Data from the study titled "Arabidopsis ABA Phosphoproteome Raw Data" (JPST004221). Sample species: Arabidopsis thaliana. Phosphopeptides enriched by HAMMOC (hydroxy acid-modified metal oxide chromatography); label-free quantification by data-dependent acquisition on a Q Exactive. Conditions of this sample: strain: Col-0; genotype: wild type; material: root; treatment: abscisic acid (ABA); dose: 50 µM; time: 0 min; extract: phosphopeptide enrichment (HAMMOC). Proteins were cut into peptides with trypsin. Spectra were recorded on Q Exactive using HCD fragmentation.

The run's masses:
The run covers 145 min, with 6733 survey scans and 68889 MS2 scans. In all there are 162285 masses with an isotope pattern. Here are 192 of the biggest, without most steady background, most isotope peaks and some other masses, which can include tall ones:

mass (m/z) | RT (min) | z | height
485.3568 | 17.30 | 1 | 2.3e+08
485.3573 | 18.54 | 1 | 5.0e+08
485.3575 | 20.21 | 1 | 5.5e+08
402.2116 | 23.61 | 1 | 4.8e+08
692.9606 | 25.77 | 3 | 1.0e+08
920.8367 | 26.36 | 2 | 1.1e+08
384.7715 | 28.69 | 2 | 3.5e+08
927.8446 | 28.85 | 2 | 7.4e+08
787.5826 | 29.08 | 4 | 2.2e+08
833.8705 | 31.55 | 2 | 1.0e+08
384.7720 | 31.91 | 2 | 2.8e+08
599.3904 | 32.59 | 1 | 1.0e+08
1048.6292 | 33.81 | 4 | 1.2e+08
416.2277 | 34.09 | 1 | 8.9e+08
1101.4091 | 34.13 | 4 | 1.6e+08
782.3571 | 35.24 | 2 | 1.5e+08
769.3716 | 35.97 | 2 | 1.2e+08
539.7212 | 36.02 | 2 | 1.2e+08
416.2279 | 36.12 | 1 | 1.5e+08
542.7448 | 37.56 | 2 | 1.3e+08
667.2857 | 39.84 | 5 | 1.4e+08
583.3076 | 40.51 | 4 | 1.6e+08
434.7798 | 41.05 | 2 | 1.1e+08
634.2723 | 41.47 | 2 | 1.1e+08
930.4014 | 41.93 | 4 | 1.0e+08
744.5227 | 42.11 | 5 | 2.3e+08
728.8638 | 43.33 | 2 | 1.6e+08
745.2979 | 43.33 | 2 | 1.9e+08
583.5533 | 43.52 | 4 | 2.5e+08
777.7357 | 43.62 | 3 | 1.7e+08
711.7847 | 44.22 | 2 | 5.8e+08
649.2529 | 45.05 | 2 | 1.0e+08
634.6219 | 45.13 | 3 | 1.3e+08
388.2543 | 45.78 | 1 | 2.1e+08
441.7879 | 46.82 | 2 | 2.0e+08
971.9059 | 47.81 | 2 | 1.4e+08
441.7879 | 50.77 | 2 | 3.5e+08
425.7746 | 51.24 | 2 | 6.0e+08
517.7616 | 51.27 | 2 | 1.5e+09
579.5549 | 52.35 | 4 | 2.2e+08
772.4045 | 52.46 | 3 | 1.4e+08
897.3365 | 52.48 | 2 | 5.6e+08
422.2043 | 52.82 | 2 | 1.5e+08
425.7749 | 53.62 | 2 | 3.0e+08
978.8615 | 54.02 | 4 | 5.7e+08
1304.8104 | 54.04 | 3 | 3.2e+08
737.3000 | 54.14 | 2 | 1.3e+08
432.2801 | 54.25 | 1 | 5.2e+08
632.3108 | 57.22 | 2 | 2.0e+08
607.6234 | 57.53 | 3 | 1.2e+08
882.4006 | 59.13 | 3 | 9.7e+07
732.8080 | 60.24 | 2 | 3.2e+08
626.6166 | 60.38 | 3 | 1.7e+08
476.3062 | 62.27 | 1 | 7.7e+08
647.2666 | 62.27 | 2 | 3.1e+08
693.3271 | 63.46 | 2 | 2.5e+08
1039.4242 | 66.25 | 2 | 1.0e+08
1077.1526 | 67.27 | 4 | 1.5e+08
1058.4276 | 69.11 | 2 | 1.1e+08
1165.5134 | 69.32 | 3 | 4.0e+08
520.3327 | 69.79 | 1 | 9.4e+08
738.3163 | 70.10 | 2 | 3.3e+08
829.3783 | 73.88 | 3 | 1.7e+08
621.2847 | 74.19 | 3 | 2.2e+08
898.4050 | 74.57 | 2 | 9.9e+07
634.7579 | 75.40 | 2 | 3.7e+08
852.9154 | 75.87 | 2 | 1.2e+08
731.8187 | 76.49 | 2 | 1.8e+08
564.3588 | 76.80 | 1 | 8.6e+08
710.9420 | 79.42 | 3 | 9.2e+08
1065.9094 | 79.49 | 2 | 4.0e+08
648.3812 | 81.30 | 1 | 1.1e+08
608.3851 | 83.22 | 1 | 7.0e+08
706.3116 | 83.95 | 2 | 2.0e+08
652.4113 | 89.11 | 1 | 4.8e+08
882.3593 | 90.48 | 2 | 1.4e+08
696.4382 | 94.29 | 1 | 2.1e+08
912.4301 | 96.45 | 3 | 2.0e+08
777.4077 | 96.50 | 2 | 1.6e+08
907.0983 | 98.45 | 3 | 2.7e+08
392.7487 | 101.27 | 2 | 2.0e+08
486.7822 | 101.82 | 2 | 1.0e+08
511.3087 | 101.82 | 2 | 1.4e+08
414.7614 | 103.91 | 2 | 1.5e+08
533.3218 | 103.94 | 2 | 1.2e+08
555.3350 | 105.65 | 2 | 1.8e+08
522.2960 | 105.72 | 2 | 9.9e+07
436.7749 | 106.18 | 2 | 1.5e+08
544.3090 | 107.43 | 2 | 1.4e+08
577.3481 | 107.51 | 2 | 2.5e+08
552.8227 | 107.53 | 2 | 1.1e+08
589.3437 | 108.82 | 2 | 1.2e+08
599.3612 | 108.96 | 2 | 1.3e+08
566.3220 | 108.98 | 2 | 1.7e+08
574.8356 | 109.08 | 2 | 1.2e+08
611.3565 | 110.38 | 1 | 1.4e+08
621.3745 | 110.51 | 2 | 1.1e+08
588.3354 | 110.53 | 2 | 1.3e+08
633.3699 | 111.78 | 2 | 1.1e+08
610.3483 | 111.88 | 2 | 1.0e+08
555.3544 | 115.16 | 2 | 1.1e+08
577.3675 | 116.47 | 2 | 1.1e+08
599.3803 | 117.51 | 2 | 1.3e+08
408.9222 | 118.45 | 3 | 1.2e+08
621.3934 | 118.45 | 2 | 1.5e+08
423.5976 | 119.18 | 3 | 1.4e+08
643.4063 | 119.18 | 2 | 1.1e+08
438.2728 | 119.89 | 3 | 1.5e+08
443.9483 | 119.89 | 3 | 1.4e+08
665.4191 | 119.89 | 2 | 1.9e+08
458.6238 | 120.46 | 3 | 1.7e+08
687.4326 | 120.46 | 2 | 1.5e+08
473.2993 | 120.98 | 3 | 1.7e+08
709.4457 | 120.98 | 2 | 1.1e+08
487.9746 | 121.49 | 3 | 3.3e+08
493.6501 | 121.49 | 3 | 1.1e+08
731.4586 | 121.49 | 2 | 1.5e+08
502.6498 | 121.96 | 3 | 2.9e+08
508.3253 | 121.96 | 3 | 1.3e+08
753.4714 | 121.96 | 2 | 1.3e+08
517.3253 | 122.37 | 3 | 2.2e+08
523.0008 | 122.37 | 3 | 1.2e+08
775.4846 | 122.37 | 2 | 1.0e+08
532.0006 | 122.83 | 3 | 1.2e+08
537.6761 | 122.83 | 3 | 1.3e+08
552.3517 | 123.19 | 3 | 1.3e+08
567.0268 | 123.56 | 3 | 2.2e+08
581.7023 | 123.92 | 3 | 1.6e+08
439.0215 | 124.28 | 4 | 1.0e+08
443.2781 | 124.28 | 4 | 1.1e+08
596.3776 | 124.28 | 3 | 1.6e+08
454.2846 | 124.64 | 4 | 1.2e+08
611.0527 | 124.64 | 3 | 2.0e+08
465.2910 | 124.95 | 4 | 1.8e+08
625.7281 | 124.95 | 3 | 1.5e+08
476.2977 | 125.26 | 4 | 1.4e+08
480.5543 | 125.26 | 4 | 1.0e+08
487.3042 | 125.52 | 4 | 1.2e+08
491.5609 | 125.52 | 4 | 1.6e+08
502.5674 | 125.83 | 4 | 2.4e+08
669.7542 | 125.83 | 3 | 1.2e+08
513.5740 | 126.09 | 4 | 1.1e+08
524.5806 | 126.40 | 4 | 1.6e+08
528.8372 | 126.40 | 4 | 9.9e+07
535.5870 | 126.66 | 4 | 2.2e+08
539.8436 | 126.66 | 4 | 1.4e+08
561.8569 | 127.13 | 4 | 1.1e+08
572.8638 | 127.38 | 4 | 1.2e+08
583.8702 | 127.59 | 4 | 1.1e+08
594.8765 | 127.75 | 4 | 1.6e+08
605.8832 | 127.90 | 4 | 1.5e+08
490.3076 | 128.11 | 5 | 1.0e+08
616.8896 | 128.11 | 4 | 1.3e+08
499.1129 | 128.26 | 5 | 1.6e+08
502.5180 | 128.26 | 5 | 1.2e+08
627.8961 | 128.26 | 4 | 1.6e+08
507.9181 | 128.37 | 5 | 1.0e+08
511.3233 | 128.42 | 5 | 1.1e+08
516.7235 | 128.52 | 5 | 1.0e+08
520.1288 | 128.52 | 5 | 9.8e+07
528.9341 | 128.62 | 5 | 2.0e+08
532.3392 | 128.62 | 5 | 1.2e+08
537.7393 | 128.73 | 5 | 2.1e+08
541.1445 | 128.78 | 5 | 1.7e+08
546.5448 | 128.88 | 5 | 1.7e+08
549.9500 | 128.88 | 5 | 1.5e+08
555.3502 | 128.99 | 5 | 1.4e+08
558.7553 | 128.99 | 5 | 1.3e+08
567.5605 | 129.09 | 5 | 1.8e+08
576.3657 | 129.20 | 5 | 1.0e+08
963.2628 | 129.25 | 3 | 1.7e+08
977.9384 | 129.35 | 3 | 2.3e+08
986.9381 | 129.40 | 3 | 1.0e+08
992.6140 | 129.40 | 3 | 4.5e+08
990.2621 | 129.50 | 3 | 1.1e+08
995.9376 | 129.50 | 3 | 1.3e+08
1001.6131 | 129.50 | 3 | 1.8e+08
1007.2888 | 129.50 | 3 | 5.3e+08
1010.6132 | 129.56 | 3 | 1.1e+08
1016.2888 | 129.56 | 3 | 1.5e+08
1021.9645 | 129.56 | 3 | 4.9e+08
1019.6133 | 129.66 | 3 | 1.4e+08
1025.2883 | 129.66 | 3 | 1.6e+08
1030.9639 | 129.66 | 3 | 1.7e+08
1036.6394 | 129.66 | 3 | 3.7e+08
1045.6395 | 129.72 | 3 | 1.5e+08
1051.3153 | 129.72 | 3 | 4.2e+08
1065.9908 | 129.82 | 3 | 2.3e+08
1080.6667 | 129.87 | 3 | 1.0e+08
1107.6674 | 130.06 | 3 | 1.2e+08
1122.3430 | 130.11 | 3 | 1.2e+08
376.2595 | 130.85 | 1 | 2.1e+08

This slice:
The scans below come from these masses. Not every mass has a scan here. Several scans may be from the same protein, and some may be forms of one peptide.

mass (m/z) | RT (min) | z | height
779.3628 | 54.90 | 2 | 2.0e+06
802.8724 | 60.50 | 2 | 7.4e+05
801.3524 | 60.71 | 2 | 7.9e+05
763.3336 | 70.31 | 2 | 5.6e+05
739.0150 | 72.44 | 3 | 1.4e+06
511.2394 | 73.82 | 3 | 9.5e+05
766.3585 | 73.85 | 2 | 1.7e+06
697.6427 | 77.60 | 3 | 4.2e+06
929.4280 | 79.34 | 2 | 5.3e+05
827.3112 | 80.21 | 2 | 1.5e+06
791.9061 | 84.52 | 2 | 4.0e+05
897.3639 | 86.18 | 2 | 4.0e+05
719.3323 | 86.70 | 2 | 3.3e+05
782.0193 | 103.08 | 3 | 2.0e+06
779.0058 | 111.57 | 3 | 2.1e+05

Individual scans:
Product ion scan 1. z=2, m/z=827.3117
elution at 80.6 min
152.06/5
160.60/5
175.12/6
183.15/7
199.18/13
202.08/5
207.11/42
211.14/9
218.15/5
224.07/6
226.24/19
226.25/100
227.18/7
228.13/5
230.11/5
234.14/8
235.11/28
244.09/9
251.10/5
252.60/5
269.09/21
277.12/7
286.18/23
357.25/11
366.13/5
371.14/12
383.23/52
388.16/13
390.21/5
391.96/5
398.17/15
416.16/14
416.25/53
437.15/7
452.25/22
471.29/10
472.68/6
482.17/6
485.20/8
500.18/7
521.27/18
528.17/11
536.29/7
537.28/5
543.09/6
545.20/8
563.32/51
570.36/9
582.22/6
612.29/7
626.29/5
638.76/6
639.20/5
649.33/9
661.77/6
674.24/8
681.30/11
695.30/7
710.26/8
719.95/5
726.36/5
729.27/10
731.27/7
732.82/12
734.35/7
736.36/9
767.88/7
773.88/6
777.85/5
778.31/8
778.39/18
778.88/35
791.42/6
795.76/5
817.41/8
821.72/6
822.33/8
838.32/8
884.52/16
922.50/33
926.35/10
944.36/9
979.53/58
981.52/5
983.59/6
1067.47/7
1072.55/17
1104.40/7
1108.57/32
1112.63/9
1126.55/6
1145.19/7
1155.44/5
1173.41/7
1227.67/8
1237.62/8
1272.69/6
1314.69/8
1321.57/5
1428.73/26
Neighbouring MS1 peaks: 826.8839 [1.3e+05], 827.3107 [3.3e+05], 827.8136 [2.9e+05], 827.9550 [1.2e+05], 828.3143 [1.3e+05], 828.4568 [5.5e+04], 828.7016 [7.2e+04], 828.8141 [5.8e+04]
Assigned peaks: 286.18 (y3 +PLG), 383.23 (y4 +P), 710.26 (y6 +C[Carbamidomethyl]S[Phospho]), 838.32 (y8 +GA), 235.11 (b2 +SF), 398.17 (b3 +Y), 485.20 (b4 +S), 729.27 (b6 +DE), 944.36 (b9 +SGA), 1104.40 (b10 +C[Carbamidomethyl]), 452.25 (y5-H3PO4), 612.29 (y6-H3PO4), 582.22 (b5-H2O), 926.35 (b9-H2O), 1173.41 (b11-H3PO4), 207.11 (a2), 366.13 (internal-YSD)
Putative IDs:
1. SFYSDESGAC[Carbamidomethyl]S[Phospho]PPLG (99%)
Source protein: hypothetical protein (At3g55160, A0A7G2ET22)
Looks chimeric with: IINSDEVQSVVNPIK [z=2] - 227.18 (b2), 357.25 (y3), 471.29 (y4), 570.36 (y5), 884.52 (y8), 983.59 (y9), 1112.63 (y10), 1314.69 (y12), 1428.73 (y13)

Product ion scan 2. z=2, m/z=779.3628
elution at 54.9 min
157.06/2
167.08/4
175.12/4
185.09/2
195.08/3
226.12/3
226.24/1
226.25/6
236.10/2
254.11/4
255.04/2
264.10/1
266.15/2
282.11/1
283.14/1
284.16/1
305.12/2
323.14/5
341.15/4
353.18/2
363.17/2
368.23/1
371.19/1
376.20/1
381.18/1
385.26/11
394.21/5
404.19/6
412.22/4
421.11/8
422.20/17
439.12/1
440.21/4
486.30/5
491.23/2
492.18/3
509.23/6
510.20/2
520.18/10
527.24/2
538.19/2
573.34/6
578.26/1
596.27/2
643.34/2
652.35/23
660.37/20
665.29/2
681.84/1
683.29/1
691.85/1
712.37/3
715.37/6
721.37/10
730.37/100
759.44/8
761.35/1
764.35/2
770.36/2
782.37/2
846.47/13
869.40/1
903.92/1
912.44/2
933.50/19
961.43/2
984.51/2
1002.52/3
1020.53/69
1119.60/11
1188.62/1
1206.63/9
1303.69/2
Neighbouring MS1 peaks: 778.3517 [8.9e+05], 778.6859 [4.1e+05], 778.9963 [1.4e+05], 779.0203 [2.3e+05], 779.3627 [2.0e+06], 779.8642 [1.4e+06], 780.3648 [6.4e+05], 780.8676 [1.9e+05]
Assigned peaks: 175.12 (y1 +R), 385.26 (y3 +PL), 486.30 (y4 +T), 573.34 (y5 +S), 660.37 (y6 +S), 759.44 (y7 +V), 846.47 (y8 +S), 933.50 (y9 +S), 1020.53 (y10 +S), 1119.60 (y11 +V), 1206.63 (y12 +S), 1303.69 (y13 +P), 652.35 (y13^2), 255.04 (b2 +SS[Phospho]), 439.12 (b4 +PS), 538.19 (b5 +V), 368.23 (y3-NH3), 643.34 (y6-NH3), 1002.52 (y10-H2O), 1188.62 (y12-H2O), 157.06 (b2-H3PO4), 254.11 (b3-H3PO4), 341.15 (b4-H3PO4), 421.11 (b4-H2O), 440.21 (b5-H3PO4), 520.18 (b5-H2O), 527.24 (b6-H3PO4), 510.20 (a5), 730.37 (precursor-H3PO4^2), 770.36 (precursor-H2O^2), 167.08 (internal-PS-H2O), 185.09 (internal-PS), 266.15 (internal-PSV-H2O), 284.16 (internal-PSV), 371.19 (internal-PSVS)
Putative IDs:
1. SS[Phospho]PSVSSSVSSTPLR (90%)
2. S[Phospho]SPSVSSSVSSTPLR (10%)
The fragments leave the site open.
Source protein: CDPK-related kinase 1 (CRK1, O80673)

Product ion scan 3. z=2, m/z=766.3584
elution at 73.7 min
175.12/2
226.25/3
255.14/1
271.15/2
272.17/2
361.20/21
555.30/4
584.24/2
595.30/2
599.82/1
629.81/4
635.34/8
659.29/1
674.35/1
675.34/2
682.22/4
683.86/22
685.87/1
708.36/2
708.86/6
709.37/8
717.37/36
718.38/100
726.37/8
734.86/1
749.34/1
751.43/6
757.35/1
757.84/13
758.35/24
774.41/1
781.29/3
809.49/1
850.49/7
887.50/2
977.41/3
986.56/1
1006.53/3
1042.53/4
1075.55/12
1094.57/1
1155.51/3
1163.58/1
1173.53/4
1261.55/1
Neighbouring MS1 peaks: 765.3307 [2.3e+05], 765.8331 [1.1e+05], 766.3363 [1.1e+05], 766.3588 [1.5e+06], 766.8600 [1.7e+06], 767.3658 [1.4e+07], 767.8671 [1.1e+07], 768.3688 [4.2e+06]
Assigned peaks: 175.12 (y1 +R), 272.17 (y2 +P), 555.30 (y4 +PW), 751.43 (y6 +PV), 850.49 (y7 +V), 1094.57 (y9 +ED), 271.15 (b2 +NR), 682.22 (b5 +S[Phospho]ED), 781.29 (b6 +V), 977.41 (b8 +PV), 255.14 (y2-NH3), 1163.58 (y10-H3PO4), 584.24 (b5-H3PO4), 717.37 (precursor-H3PO4^2), 757.35 (precursor-H2O^2), 757.84 (precursor-NH3^2)
Putative IDs:
1. NRS[Phospho]EDVPVPWPR (99%)
Source protein: Amino acid transporter AVT1E (AVT1E, Q8LPF4)

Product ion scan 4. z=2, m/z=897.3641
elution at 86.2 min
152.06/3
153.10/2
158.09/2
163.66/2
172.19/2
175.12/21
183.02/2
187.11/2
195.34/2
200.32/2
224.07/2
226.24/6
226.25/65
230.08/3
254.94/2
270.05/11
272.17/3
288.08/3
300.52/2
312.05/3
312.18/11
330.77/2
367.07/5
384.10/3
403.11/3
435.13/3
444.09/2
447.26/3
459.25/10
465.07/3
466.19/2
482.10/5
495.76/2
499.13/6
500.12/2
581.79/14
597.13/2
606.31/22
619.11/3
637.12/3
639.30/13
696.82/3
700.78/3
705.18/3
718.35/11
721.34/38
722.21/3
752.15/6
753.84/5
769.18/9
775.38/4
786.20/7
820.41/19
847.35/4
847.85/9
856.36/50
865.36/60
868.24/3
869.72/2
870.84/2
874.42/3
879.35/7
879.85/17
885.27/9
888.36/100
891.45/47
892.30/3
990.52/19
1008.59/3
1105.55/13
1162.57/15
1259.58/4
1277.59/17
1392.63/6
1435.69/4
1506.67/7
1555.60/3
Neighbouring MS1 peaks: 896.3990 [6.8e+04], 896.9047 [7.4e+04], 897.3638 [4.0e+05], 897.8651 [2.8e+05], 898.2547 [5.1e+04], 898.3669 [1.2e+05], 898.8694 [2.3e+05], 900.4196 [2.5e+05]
Assigned peaks: nothing assigned
Putative IDs: unassigned

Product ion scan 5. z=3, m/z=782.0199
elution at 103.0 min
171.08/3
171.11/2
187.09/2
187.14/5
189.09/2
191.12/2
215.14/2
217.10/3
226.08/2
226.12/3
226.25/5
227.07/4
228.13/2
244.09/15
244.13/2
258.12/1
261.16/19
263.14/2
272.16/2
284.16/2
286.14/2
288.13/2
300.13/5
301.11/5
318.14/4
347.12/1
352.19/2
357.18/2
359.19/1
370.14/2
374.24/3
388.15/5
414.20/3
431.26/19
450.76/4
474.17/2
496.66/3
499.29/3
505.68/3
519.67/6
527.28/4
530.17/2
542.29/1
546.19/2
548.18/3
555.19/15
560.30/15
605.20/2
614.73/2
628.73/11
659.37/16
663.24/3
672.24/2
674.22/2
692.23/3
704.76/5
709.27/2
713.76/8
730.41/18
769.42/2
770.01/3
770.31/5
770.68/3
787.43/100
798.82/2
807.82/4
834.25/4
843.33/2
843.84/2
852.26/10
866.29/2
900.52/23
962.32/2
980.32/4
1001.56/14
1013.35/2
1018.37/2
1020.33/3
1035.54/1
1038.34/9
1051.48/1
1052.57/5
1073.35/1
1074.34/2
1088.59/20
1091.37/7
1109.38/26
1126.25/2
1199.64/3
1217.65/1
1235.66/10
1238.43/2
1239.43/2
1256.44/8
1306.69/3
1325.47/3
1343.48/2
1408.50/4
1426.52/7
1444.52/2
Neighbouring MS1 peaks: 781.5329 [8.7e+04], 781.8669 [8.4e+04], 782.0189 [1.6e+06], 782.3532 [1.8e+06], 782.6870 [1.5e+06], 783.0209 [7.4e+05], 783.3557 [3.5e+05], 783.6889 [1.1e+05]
Assigned peaks: 261.16 (y2 +NK), 374.24 (y3 +I), 431.26 (y4 +G), 560.30 (y5 +E), 659.37 (y6 +V), 730.41 (y7 +A), 787.43 (y8 +G), 900.52 (y9 +I), 450.76 (y9^2), 1001.56 (y10 +T), 1088.59 (y11 +S), 1235.66 (y12 +F), 1306.69 (y13 +A), 244.09 (b2 +DQ), 301.11 (b3 +G), 388.15 (b4 +S), 548.18 (b5 +C[Carbamidomethyl]), 605.20 (b6 +G), 692.23 (b7 +S), 852.26 (b8 +C[Carbamidomethyl]), 1038.34 (b9 +W), 1109.38 (b10 +A), 1256.44 (b11 +F), 1343.48 (b12 +S), 1444.52 (b13 +T), 244.13 (y2-NH3), 542.29 (y5-H2O), 769.42 (y8-H2O), 1217.65 (y12-H2O), 226.08 (b2-H2O), 227.07 (b2-NH3), 370.14 (b4-H2O), 530.17 (b5-H2O), 674.22 (b7-H2O), 834.25 (b8-H2O), 1020.33 (b9-H2O), 1091.37 (b10-H2O), 1238.43 (b11-H2O), 1239.43 (b11-NH3), 1325.47 (b12-H2O), 1426.52 (b13-H2O), 171.08 (internal-ST-H2O), 171.11 (internal-IG), 187.14 (internal-TI-CO), 189.09 (internal-ST), 215.14 (internal-TI), 228.13 (internal-IN), 258.12 (internal-WA), 272.16 (internal-TIG), 286.14 (internal-VEG), 347.12 (internal-C[Carbamidomethyl]W), 357.18 (internal-GAVE), 359.19 (internal-STIG), 414.20 (internal-EGIN)
Putative IDs:
1. DQGSC[Carbamidomethyl]GSC[Carbamidomethyl]WAFSTIGAVEGINK (99%)
Source protein: Probable cysteine protease RD21B (RD21B, Q9FMH8)

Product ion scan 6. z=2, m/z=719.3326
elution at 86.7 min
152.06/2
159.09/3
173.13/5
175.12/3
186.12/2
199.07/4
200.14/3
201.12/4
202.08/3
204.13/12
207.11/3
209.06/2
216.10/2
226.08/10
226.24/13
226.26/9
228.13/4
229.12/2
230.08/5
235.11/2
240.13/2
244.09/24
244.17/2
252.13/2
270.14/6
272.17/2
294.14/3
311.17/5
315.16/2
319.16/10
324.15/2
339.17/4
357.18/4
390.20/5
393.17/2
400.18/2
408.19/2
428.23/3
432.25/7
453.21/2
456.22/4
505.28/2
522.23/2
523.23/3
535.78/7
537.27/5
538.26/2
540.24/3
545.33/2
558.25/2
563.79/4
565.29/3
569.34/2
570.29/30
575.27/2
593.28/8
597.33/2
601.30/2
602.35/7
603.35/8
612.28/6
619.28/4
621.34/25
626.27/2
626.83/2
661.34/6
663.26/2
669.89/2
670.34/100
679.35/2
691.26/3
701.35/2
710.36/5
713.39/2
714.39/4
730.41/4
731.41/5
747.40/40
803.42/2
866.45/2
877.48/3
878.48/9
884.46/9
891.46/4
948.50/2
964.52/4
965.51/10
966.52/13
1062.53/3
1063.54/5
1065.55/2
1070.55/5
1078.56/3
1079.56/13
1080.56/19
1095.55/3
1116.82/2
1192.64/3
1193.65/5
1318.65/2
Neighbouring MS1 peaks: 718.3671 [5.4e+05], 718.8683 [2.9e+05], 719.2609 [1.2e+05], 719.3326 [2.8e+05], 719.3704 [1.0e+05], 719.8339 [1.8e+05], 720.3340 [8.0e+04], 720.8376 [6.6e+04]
Assigned peaks: 390.20 (y4), 537.27 (y5 +F), 747.40 (y7 +PI), 884.46 (y8 +H), 1070.55 (y9 +W), 535.78 (y9^2), 619.28 (y10^2 +S[Phospho]), 201.12 (b2 +SL), 691.26 (b5 +S[Phospho]WH), 315.16 (y3-H2O), 866.45 (y8-H2O), 570.29 (y10-H3PO4^2), 626.83 (y11-H3PO4^2), 270.14 (b3-H3PO4), 456.22 (b4-H3PO4), 593.28 (b5-H3PO4), 803.42 (b7-H3PO4), 173.13 (a2), 663.26 (a5), 670.34 (precursor-H3PO4^2), 324.15 (internal-WH), 601.30 (internal-PIFGGE), 159.09 (immonium W)
Putative IDs:
1. SLS[Phospho]WHPIFGGEK (85%)
2. SLS[Phospho]WHPIFGEGK (10%)
These differ by one swap of neighbours.
Source protein: Protein phosphatase 2C 29 (PLL1, O82302)
Looks chimeric with: ENINSFQGLLDGK [z=2] - 204.13 (y2), 244.09 (b2), 319.16 (y3), 357.18 (b3), 432.25 (y4), 545.33 (y5), 558.25 (b5), 602.35 (y6), 730.41 (y7), 877.48 (y8), 964.52 (y9), 1078.56 (y10)

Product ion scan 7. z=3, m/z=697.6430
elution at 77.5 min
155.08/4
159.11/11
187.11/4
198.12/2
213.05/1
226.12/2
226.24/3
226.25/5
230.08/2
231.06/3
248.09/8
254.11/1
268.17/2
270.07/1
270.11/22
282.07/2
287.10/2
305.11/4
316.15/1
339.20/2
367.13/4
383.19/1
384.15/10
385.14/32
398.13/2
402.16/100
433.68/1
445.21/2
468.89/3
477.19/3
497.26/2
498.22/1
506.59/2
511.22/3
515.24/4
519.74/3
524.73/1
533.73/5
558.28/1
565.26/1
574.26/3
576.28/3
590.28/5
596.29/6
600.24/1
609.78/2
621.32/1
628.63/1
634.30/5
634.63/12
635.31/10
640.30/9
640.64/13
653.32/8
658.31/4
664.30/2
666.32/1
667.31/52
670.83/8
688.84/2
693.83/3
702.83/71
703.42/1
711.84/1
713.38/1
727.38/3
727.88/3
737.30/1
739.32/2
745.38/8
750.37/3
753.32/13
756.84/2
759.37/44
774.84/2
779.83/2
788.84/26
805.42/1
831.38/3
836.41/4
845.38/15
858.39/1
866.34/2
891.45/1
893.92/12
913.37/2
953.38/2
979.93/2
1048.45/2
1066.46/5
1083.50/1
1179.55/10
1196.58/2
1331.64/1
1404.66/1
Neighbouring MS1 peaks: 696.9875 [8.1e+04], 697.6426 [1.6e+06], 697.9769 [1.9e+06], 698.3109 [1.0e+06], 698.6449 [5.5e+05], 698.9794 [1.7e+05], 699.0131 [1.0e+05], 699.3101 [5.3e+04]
Assigned peaks: nothing assigned
Putative IDs: no confident match

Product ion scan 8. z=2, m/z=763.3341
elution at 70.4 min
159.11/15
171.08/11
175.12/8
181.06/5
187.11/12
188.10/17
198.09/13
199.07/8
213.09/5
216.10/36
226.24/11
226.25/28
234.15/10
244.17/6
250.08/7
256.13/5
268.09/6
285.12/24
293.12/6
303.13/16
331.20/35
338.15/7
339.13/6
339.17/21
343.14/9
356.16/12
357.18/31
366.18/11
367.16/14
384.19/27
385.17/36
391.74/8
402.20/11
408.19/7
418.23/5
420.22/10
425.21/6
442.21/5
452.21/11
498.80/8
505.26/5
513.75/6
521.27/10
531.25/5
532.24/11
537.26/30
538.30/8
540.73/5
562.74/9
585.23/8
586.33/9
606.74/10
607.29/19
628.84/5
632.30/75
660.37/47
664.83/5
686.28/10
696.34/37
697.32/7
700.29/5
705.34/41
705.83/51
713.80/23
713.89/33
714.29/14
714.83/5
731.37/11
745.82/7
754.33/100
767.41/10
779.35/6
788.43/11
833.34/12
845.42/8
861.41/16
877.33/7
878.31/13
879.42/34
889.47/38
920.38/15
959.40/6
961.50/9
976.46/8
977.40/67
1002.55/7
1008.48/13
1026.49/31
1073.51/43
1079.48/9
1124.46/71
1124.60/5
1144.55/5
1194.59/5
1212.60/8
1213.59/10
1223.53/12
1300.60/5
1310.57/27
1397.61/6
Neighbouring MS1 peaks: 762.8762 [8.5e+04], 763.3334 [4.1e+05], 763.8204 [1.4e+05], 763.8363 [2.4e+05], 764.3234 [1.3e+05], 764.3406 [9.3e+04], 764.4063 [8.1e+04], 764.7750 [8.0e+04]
Assigned peaks: 234.15 (y2 +SK), 331.20 (y3 +P), 418.23 (y4 +S), 585.23 (y5 +S[Phospho]), 686.28 (y6 +T), 833.34 (y7 +F), 920.38 (y8 +S), 977.40 (y9 +G), 1124.46 (y10 +F), 562.74 (y10^2), 1223.53 (y11 +V), 1310.57 (y12 +S), 1397.61 (y13 +S), 216.10 (b2 +QS), 303.13 (b3 +S), 402.20 (b4 +V), 879.42 (y9-H3PO4), 1026.49 (y10-H3PO4), 513.75 (y10-H3PO4^2), 1212.60 (y12-H3PO4), 198.09 (b2-H2O), 199.07 (b2-NH3), 285.12 (b3-H2O), 384.19 (b4-H2O), 385.17 (b4-NH3), 531.25 (b5-H2O), 532.24 (b5-NH3), 188.10 (a2), 754.33 (precursor-H2O^2), 159.11 (internal-SV-CO), 187.11 (internal-SV)
Putative IDs:
1. QSSVFGSFTS[Phospho]SPSK (40%)
2. QSSVFGSFT[Phospho]SSPSK (35%)
3. QSSVFGSFTSS[Phospho]PSK (20%)
The fragments leave the site open.
Source protein: Amino acid transporter AVT1E (AVT1E, Q8LPF4)

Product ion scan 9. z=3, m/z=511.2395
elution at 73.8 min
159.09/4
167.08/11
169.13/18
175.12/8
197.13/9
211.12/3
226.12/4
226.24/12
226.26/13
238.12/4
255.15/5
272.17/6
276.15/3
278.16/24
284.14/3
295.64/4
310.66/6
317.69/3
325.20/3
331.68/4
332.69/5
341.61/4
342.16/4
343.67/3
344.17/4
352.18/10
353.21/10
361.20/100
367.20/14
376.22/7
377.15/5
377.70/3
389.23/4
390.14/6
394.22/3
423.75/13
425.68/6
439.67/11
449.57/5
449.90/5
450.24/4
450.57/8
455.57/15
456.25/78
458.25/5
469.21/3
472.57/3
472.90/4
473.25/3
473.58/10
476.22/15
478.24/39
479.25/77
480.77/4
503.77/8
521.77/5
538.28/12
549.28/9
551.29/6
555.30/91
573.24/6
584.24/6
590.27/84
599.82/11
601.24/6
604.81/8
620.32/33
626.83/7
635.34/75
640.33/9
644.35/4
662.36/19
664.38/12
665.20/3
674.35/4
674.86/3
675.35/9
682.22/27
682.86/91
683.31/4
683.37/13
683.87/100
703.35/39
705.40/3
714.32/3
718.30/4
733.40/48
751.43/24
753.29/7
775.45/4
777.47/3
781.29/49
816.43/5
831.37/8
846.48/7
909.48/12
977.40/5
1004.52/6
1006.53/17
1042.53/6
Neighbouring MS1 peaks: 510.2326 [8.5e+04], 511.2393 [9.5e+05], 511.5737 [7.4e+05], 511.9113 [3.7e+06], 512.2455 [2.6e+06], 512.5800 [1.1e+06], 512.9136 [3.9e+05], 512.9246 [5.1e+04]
The same neutral mass as scan 3, at another charge and at about the same time. The peaks in common include scan 3's b5, b6, b8, y1, y2, y4 and y6.
Assigned peaks: 175.12 (y1 +R), 272.17 (y2 +P), 458.25 (y3 +W), 555.30 (y4 +P), 278.16 (y4^2), 751.43 (y6 +PV), 376.22 (y6^2), 682.22 (b5), 341.61 (b5^2), 781.29 (b6 +V), 439.67 (b7^2 +P), 977.40 (b8 +V), 255.15 (y2-NH3), 538.28 (y4-NH3), 469.21 (b4-H3PO4), 584.24 (b5-H3PO4), 665.20 (b5-NH3), 683.31 (b6-H3PO4), 342.16 (b6-H3PO4^2), 753.29 (a6), 159.09 (immonium W)
Putative IDs:
1. NRS[Phospho]EDVPVPWPR (99%)
Source protein: Amino acid transporter AVT1E (AVT1E, Q8LPF4)

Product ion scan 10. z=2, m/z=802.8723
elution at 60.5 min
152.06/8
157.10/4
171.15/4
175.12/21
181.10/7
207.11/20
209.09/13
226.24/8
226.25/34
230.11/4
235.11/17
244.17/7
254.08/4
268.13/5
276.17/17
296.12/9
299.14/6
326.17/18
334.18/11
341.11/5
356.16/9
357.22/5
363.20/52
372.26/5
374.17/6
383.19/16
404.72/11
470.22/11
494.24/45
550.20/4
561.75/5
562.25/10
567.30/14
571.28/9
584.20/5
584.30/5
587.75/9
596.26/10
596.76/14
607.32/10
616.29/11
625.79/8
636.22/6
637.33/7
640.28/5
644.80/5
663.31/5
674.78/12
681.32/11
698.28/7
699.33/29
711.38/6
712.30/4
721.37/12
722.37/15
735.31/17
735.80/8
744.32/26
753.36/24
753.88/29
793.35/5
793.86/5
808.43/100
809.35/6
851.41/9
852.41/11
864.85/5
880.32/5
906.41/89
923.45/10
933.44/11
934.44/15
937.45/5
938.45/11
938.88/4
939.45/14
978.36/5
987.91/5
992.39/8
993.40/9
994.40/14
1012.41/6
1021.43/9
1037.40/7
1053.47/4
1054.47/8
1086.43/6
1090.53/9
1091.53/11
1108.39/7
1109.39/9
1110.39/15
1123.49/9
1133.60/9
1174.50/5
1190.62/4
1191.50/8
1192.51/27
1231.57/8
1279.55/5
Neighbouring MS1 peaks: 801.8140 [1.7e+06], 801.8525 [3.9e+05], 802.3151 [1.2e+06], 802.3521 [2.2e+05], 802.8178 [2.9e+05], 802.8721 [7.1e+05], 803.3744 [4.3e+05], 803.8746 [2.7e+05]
Assigned peaks: 175.12 (y1 +R), 712.30 (y6), 809.35 (y7 +P), 906.41 (y8 +P), 1021.43 (y9 +D), 1231.57 (y11 +PL), 616.29 (y11^2), 644.80 (y12^2 +G), 230.11 (b3 +GAT), 374.17 (b5 +SG), 584.30 (b7 +PL), 699.33 (b8 +D), 357.22 (y3-H3PO4), 711.38 (y7-H3PO4), 808.43 (y8-H3PO4), 404.72 (y8-H3PO4^2), 923.45 (y9-H3PO4), 1133.60 (y11-H3PO4), 567.30 (y11-H3PO4^2), 1190.62 (y12-H3PO4), 299.14 (b4-H2O), 356.16 (b5-H2O), 681.32 (b8-H2O), 753.88 (precursor-H3PO4^2), 793.86 (precursor-H2O^2), 326.17 (internal-PLD), 383.19 (internal-GPLD)
Putative IDs:
1. GATSGPLDPPAGEIS[Phospho]R (99%)
Source protein: Protein phosphatase 2C 29 (PLL1, O82302)

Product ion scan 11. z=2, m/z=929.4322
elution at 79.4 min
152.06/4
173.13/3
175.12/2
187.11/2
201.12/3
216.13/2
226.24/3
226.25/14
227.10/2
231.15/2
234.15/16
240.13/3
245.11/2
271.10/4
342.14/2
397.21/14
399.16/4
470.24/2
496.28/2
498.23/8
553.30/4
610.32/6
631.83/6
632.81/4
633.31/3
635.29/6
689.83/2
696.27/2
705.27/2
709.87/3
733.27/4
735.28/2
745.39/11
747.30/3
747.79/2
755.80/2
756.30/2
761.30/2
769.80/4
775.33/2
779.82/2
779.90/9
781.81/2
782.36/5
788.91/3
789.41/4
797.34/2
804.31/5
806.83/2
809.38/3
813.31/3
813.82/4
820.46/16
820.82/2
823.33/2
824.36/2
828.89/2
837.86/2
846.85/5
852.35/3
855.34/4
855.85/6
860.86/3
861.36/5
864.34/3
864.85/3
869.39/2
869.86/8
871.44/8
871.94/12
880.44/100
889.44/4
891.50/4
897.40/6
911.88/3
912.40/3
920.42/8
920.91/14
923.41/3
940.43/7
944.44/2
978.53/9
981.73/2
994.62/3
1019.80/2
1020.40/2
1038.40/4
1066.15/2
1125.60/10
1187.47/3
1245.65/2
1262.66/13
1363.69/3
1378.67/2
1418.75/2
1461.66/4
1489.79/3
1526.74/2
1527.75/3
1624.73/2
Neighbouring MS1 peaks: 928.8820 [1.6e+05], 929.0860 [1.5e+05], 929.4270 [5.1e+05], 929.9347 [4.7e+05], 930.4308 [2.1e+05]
Assigned peaks: 234.15 (y2 +SK), 397.21 (y3 +Y), 496.28 (y4 +V), 553.30 (y5 +G), 610.32 (y6 +G), 820.46 (y8 +PL), 891.50 (y9 +A), 978.53 (y10 +S), 1125.60 (y11 +F), 1262.66 (y12 +H), 631.83 (y12^2), 1418.75 (y14 +GV), 709.87 (y14^2), 1489.79 (y15 +A), 745.39 (y15^2), 828.89 (y16^2 +S[Phospho]), 733.27 (b7), 1038.40 (b10 +FSA), 1461.66 (b15), 1624.73 (b16 +Y), 216.13 (y2-H2O), 1245.65 (y12-NH3), 779.90 (y16-H3PO4^2), 271.10 (b3-H3PO4), 342.14 (b4-H3PO4), 399.16 (b5-H3PO4), 498.23 (b6-H3PO4), 635.29 (b7-H3PO4), 782.36 (b8-H3PO4), 869.39 (b9-H3PO4), 940.43 (b10-H3PO4), 1020.40 (b10-H2O), 632.81 (b14-H3PO4^2), 1363.69 (b15-H3PO4), 1526.74 (b16-H3PO4), 705.27 (a7), 880.44 (precursor-H3PO4^2), 920.42 (precursor-H2O^2), 920.91 (precursor-NH3^2), 1527.75 (b16-H3PO4 iso1)
Putative IDs:
1. SNS[Phospho]AGVHFSAPLGGVYSK (85%)
2. S[Phospho]NSAGVHFSAPLGGVYSK (15%)
The fragments leave the site open.
Source protein: Protein phosphatase 2C 29 (PLL1, O82302)

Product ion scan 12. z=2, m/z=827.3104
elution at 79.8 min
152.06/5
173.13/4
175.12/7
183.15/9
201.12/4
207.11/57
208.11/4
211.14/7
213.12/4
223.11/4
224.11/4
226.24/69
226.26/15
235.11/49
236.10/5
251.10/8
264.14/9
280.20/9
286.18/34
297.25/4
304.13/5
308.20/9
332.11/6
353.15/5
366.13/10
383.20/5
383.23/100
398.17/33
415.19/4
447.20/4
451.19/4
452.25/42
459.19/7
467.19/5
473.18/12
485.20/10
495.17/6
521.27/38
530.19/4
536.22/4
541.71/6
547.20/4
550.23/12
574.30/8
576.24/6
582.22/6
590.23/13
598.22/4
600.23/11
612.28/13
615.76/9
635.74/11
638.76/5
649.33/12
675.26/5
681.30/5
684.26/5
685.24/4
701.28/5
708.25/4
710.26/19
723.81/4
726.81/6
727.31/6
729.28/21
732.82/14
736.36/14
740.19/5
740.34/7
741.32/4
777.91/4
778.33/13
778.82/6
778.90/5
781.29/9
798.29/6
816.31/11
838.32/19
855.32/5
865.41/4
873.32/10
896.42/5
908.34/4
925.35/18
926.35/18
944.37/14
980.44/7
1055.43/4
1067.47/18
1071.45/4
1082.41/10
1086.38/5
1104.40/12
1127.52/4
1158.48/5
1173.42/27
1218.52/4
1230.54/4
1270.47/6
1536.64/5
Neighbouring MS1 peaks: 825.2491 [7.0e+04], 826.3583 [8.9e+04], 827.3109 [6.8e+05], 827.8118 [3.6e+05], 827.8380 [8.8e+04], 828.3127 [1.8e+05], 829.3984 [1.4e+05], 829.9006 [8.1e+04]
The same precursor as scan 1. The peaks in common include scan 1's b4, b6, b9, b10, y3, y4, y6 and y8.
Assigned peaks: 286.18 (y3 +PLG), 383.23 (y4 +P), 550.23 (y5 +S[Phospho]), 710.26 (y6 +C[Carbamidomethyl]), 781.29 (y7 +A), 838.32 (y8 +G), 925.35 (y9 +S), 235.11 (b2 +SF), 398.17 (b3 +Y), 485.20 (b4 +S), 600.23 (b5 +D), 729.28 (b6 +E), 816.31 (b7 +S), 873.32 (b8 +G), 944.37 (b9 +A), 1104.40 (b10 +C[Carbamidomethyl]), 452.25 (y5-H3PO4), 612.28 (y6-H3PO4), 740.34 (y8-H3PO4), 1071.45 (y11-H3PO4), 1158.48 (y12-H3PO4), 467.19 (b4-H2O), 582.22 (b5-H2O), 798.29 (b7-H2O), 855.32 (b8-H2O), 926.35 (b9-H2O), 1086.38 (b10-H2O), 1173.42 (b11-H3PO4), 1270.47 (b12-H3PO4), 207.11 (a2), 701.28 (a6), 778.33 (precursor-H3PO4^2), 183.15 (internal-PL-CO), 211.14 (internal-PL), 223.11 (internal-YS-CO), 251.10 (internal-YS), 308.20 (internal-PPL), 332.11 (internal-SDE), 366.13 (internal-YSD), 495.17 (internal-YSDE)
Putative IDs:
1. SFYSDESGAC[Carbamidomethyl]S[Phospho]PPLG (99%)
Source protein: hypothetical protein (At3g55160, A0A7G2ET22)

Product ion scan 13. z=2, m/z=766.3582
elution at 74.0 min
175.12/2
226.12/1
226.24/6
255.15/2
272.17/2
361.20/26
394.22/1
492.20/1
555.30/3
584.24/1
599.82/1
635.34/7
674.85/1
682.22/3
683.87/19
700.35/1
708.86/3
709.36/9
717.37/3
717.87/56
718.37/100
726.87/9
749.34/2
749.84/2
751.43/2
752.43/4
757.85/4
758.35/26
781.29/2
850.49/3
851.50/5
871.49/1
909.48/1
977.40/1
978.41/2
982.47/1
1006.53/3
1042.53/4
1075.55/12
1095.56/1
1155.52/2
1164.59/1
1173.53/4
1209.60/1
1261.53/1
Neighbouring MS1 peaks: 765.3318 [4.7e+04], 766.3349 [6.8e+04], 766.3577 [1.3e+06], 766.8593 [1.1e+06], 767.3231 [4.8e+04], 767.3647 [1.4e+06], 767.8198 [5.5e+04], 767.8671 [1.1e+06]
The same precursor as scan 3 and at about the same time. Shared peaks include that scan's b5, b6, b8, y1, y2, y4, y6 and y7.
Assigned peaks: 175.12 (y1 +R), 272.17 (y2 +P), 555.30 (y4 +PW), 751.43 (y6 +PV), 850.49 (y7 +V), 682.22 (b5), 781.29 (b6 +V), 977.40 (b8 +PV), 255.15 (y2-NH3), 584.24 (b5-H3PO4), 717.37 (precursor-H3PO4^2)
Putative IDs:
1. NRS[Phospho]EDVPVPWPR (90%)
Source protein: Amino acid transporter AVT1E (AVT1E, Q8LPF4)

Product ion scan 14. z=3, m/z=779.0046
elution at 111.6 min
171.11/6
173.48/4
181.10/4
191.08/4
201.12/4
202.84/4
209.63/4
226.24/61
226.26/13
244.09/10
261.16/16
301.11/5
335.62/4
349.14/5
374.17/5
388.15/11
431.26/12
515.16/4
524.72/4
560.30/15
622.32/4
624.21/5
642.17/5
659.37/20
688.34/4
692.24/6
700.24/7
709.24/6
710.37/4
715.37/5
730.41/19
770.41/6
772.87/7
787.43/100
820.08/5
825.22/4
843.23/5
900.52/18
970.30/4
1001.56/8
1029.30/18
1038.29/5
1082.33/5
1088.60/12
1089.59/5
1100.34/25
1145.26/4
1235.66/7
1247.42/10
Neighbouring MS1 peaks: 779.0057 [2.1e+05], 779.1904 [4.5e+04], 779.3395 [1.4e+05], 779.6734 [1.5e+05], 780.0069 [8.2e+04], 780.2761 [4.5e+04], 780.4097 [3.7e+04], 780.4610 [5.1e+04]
Against scan 5, the neutral mass is about 9.05 Da lighter. Recurring here: that scan's y5, y6, y7, y8, y9, y10, y11 and y12. Shifted by that mass: scan 5's b8 to 843.23, b9 to 1029.30, b10 to 1100.34.
Assigned peaks: 261.16 (y2 +NK), 431.26 (y4 +GI), 560.30 (y5 +E), 659.37 (y6 +V), 730.41 (y7 +A), 787.43 (y8 +G), 900.52 (y9 +I), 1001.56 (y10 +T), 1088.60 (y11 +S), 1235.66 (y12 +F), 244.09 (b2 +DQ), 301.11 (b3 +G), 388.15 (b4 +S), 692.24 (b7 +C[Carbamidomethyl]GS), 843.23 (b8 +C[Trioxidation]), 1029.30 (b9 +W), 1100.34 (b10 +A), 770.41 (y8-NH3), 825.22 (b8-H2O), 1082.33 (b10-H2O), 171.11 (internal-IG)
Putative IDs:
1. DQGSC[Carbamidomethyl]GSC[Trioxidation]WAFSTIGAVEGINK (90%)
Source protein: Probable cysteine protease RD21B (RD21B, Q9FMH8)

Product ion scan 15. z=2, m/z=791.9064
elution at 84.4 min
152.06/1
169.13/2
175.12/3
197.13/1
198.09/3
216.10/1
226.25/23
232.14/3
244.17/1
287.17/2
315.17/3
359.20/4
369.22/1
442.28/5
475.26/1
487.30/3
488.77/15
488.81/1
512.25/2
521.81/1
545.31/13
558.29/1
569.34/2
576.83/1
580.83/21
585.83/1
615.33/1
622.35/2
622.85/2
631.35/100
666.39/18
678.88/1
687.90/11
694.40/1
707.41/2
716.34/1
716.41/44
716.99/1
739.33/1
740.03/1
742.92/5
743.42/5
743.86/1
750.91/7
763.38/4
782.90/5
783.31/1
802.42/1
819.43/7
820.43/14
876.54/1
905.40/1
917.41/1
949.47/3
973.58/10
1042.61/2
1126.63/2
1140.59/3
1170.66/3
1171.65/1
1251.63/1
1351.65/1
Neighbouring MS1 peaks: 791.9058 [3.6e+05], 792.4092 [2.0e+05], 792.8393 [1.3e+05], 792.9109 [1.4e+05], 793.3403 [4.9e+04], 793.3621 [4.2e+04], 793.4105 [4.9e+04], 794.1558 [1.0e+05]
Assigned peaks: 175.12 (y1 +R), 359.20 (y3 +PS), 569.34 (y5 +PL), 666.39 (y6 +P), 876.54 (y8 +PL), 973.58 (y9 +P), 487.30 (y9^2), 1140.59 (y10 +S[Phospho]), 216.10 (b3 +GSA), 315.17 (b4 +V), 917.41 (b9), 1042.61 (y10-H3PO4), 521.81 (y10-H3PO4^2), 1170.66 (y11-H3PO4), 198.09 (b3-H2O), 512.25 (b6-H3PO4), 819.43 (b9-H3PO4), 1126.63 (b12-H3PO4), 287.17 (a4), 742.92 (precursor-H3PO4^2), 782.90 (precursor-H2O^2), 743.42 (precursor-H3PO4^2 iso1)
Putative IDs:
1. GSAVQS[Phospho]PPLPPLPSR (99%)
Source protein: Zinc finger protein AZF1 (AZF1, Q9SSW1)

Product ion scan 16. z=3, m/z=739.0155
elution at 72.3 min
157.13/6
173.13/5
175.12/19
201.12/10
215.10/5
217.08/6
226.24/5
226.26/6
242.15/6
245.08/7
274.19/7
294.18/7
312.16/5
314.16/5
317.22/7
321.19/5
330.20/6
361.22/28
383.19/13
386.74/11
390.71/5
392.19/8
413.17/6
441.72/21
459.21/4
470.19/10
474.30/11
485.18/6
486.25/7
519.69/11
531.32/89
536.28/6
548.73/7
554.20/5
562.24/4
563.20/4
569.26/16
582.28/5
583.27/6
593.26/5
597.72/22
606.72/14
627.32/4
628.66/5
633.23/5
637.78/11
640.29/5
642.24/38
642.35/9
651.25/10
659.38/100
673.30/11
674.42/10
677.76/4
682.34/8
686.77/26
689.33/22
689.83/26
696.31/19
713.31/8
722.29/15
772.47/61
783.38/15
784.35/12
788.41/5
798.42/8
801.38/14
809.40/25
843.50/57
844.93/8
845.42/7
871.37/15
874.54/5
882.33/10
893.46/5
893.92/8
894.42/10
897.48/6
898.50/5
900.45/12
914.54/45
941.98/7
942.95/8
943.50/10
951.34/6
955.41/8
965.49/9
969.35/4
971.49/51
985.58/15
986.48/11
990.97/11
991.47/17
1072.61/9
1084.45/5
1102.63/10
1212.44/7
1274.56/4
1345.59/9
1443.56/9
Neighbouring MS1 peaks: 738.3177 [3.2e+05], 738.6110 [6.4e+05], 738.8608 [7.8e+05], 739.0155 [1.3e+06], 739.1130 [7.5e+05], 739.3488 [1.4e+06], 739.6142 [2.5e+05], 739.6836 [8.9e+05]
Assigned peaks: 175.12 (y1 +R), 274.19 (y2 +V), 361.22 (y3 +S), 474.30 (y4 +L), 531.32 (y5 +G), 659.38 (y6 +Q), 330.20 (y6^2), 772.47 (y7 +I), 386.74 (y7^2), 843.50 (y8 +A), 914.54 (y9 +A), 985.58 (y10 +A), 1072.61 (y11 +S), 201.12 (b2 +VT), 459.21 (b4 +EE), 882.33 (b8), 969.35 (b9 +S), 1443.56 (b15), 321.19 (y6-H2O^2), 312.16 (b3-H2O), 713.31 (b7-H3PO4), 784.35 (b8-H3PO4), 871.37 (b9-H3PO4), 951.34 (b9-H2O), 1212.44 (b12-H2O), 1274.56 (b14-H3PO4), 1345.59 (b15-H3PO4), 173.13 (a2), 242.15 (internal-IQ)
Putative IDs:
1. VTEEGS[Phospho]QASSSSAAAIQGLSVR (95%)
Source protein: Eukaryotic translation initiation factor 3 subunit M (F14P3.15, Q8W4A0)

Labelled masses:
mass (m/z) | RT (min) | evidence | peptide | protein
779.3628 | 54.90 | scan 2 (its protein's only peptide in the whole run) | SS[Phospho]PSVSSSVSSTPLR (site uncertain) | CRK1 (rests on one peptide)
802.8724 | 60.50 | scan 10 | GATSGPLDPPAGEIS[Phospho]R | PLL1
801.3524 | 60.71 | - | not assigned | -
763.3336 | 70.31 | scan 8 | QSSVFGSFTS[Phospho]SPSK (site uncertain) | AVT1E
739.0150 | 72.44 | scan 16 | VTEEGS[Phospho]QASSSSAAAIQGLSVR | F14P3.15
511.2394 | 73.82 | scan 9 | NRS[Phospho]EDVPVPWPR | AVT1E
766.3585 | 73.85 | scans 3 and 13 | NRS[Phospho]EDVPVPWPR | AVT1E
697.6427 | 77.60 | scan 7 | not assigned | -
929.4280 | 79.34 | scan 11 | SNS[Phospho]AGVHFSAPLGGVYSK (site uncertain) | PLL1
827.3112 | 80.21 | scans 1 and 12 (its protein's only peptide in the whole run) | SFYSDESGAC[Carbamidomethyl]S[Phospho]PPLG | hypothetical protein (A0A7G2ET22) (rests on one peptide)
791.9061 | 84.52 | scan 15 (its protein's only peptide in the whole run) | GSAVQS[Phospho]PPLPPLPSR | AZF1 (rests on one peptide)
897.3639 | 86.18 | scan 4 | not assigned | -
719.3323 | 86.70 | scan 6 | SLS[Phospho]WHPIFGGEK | PLL1
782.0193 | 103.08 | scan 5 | DQGSC[Carbamidomethyl]GSC[Carbamidomethyl]WAFSTIGAVEGINK | RD21B
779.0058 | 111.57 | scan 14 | DQGSC[Carbamidomethyl]GSC[Trioxidation]WAFSTIGAVEGINK | RD21B

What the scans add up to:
- Scans 3, 8, 9 and 13: 2 peptides of Amino acid transporter AVT1E (AVT1E, Q8LPF4). These scans cover residues 39-50 and 79-92 of its 526 residues.
- Scans 6, 10 and 11: 3 peptides of Protein phosphatase 2C 29 (PLL1, O82302). These scans cover residues 175-208 and 217-228 of its 783 residues.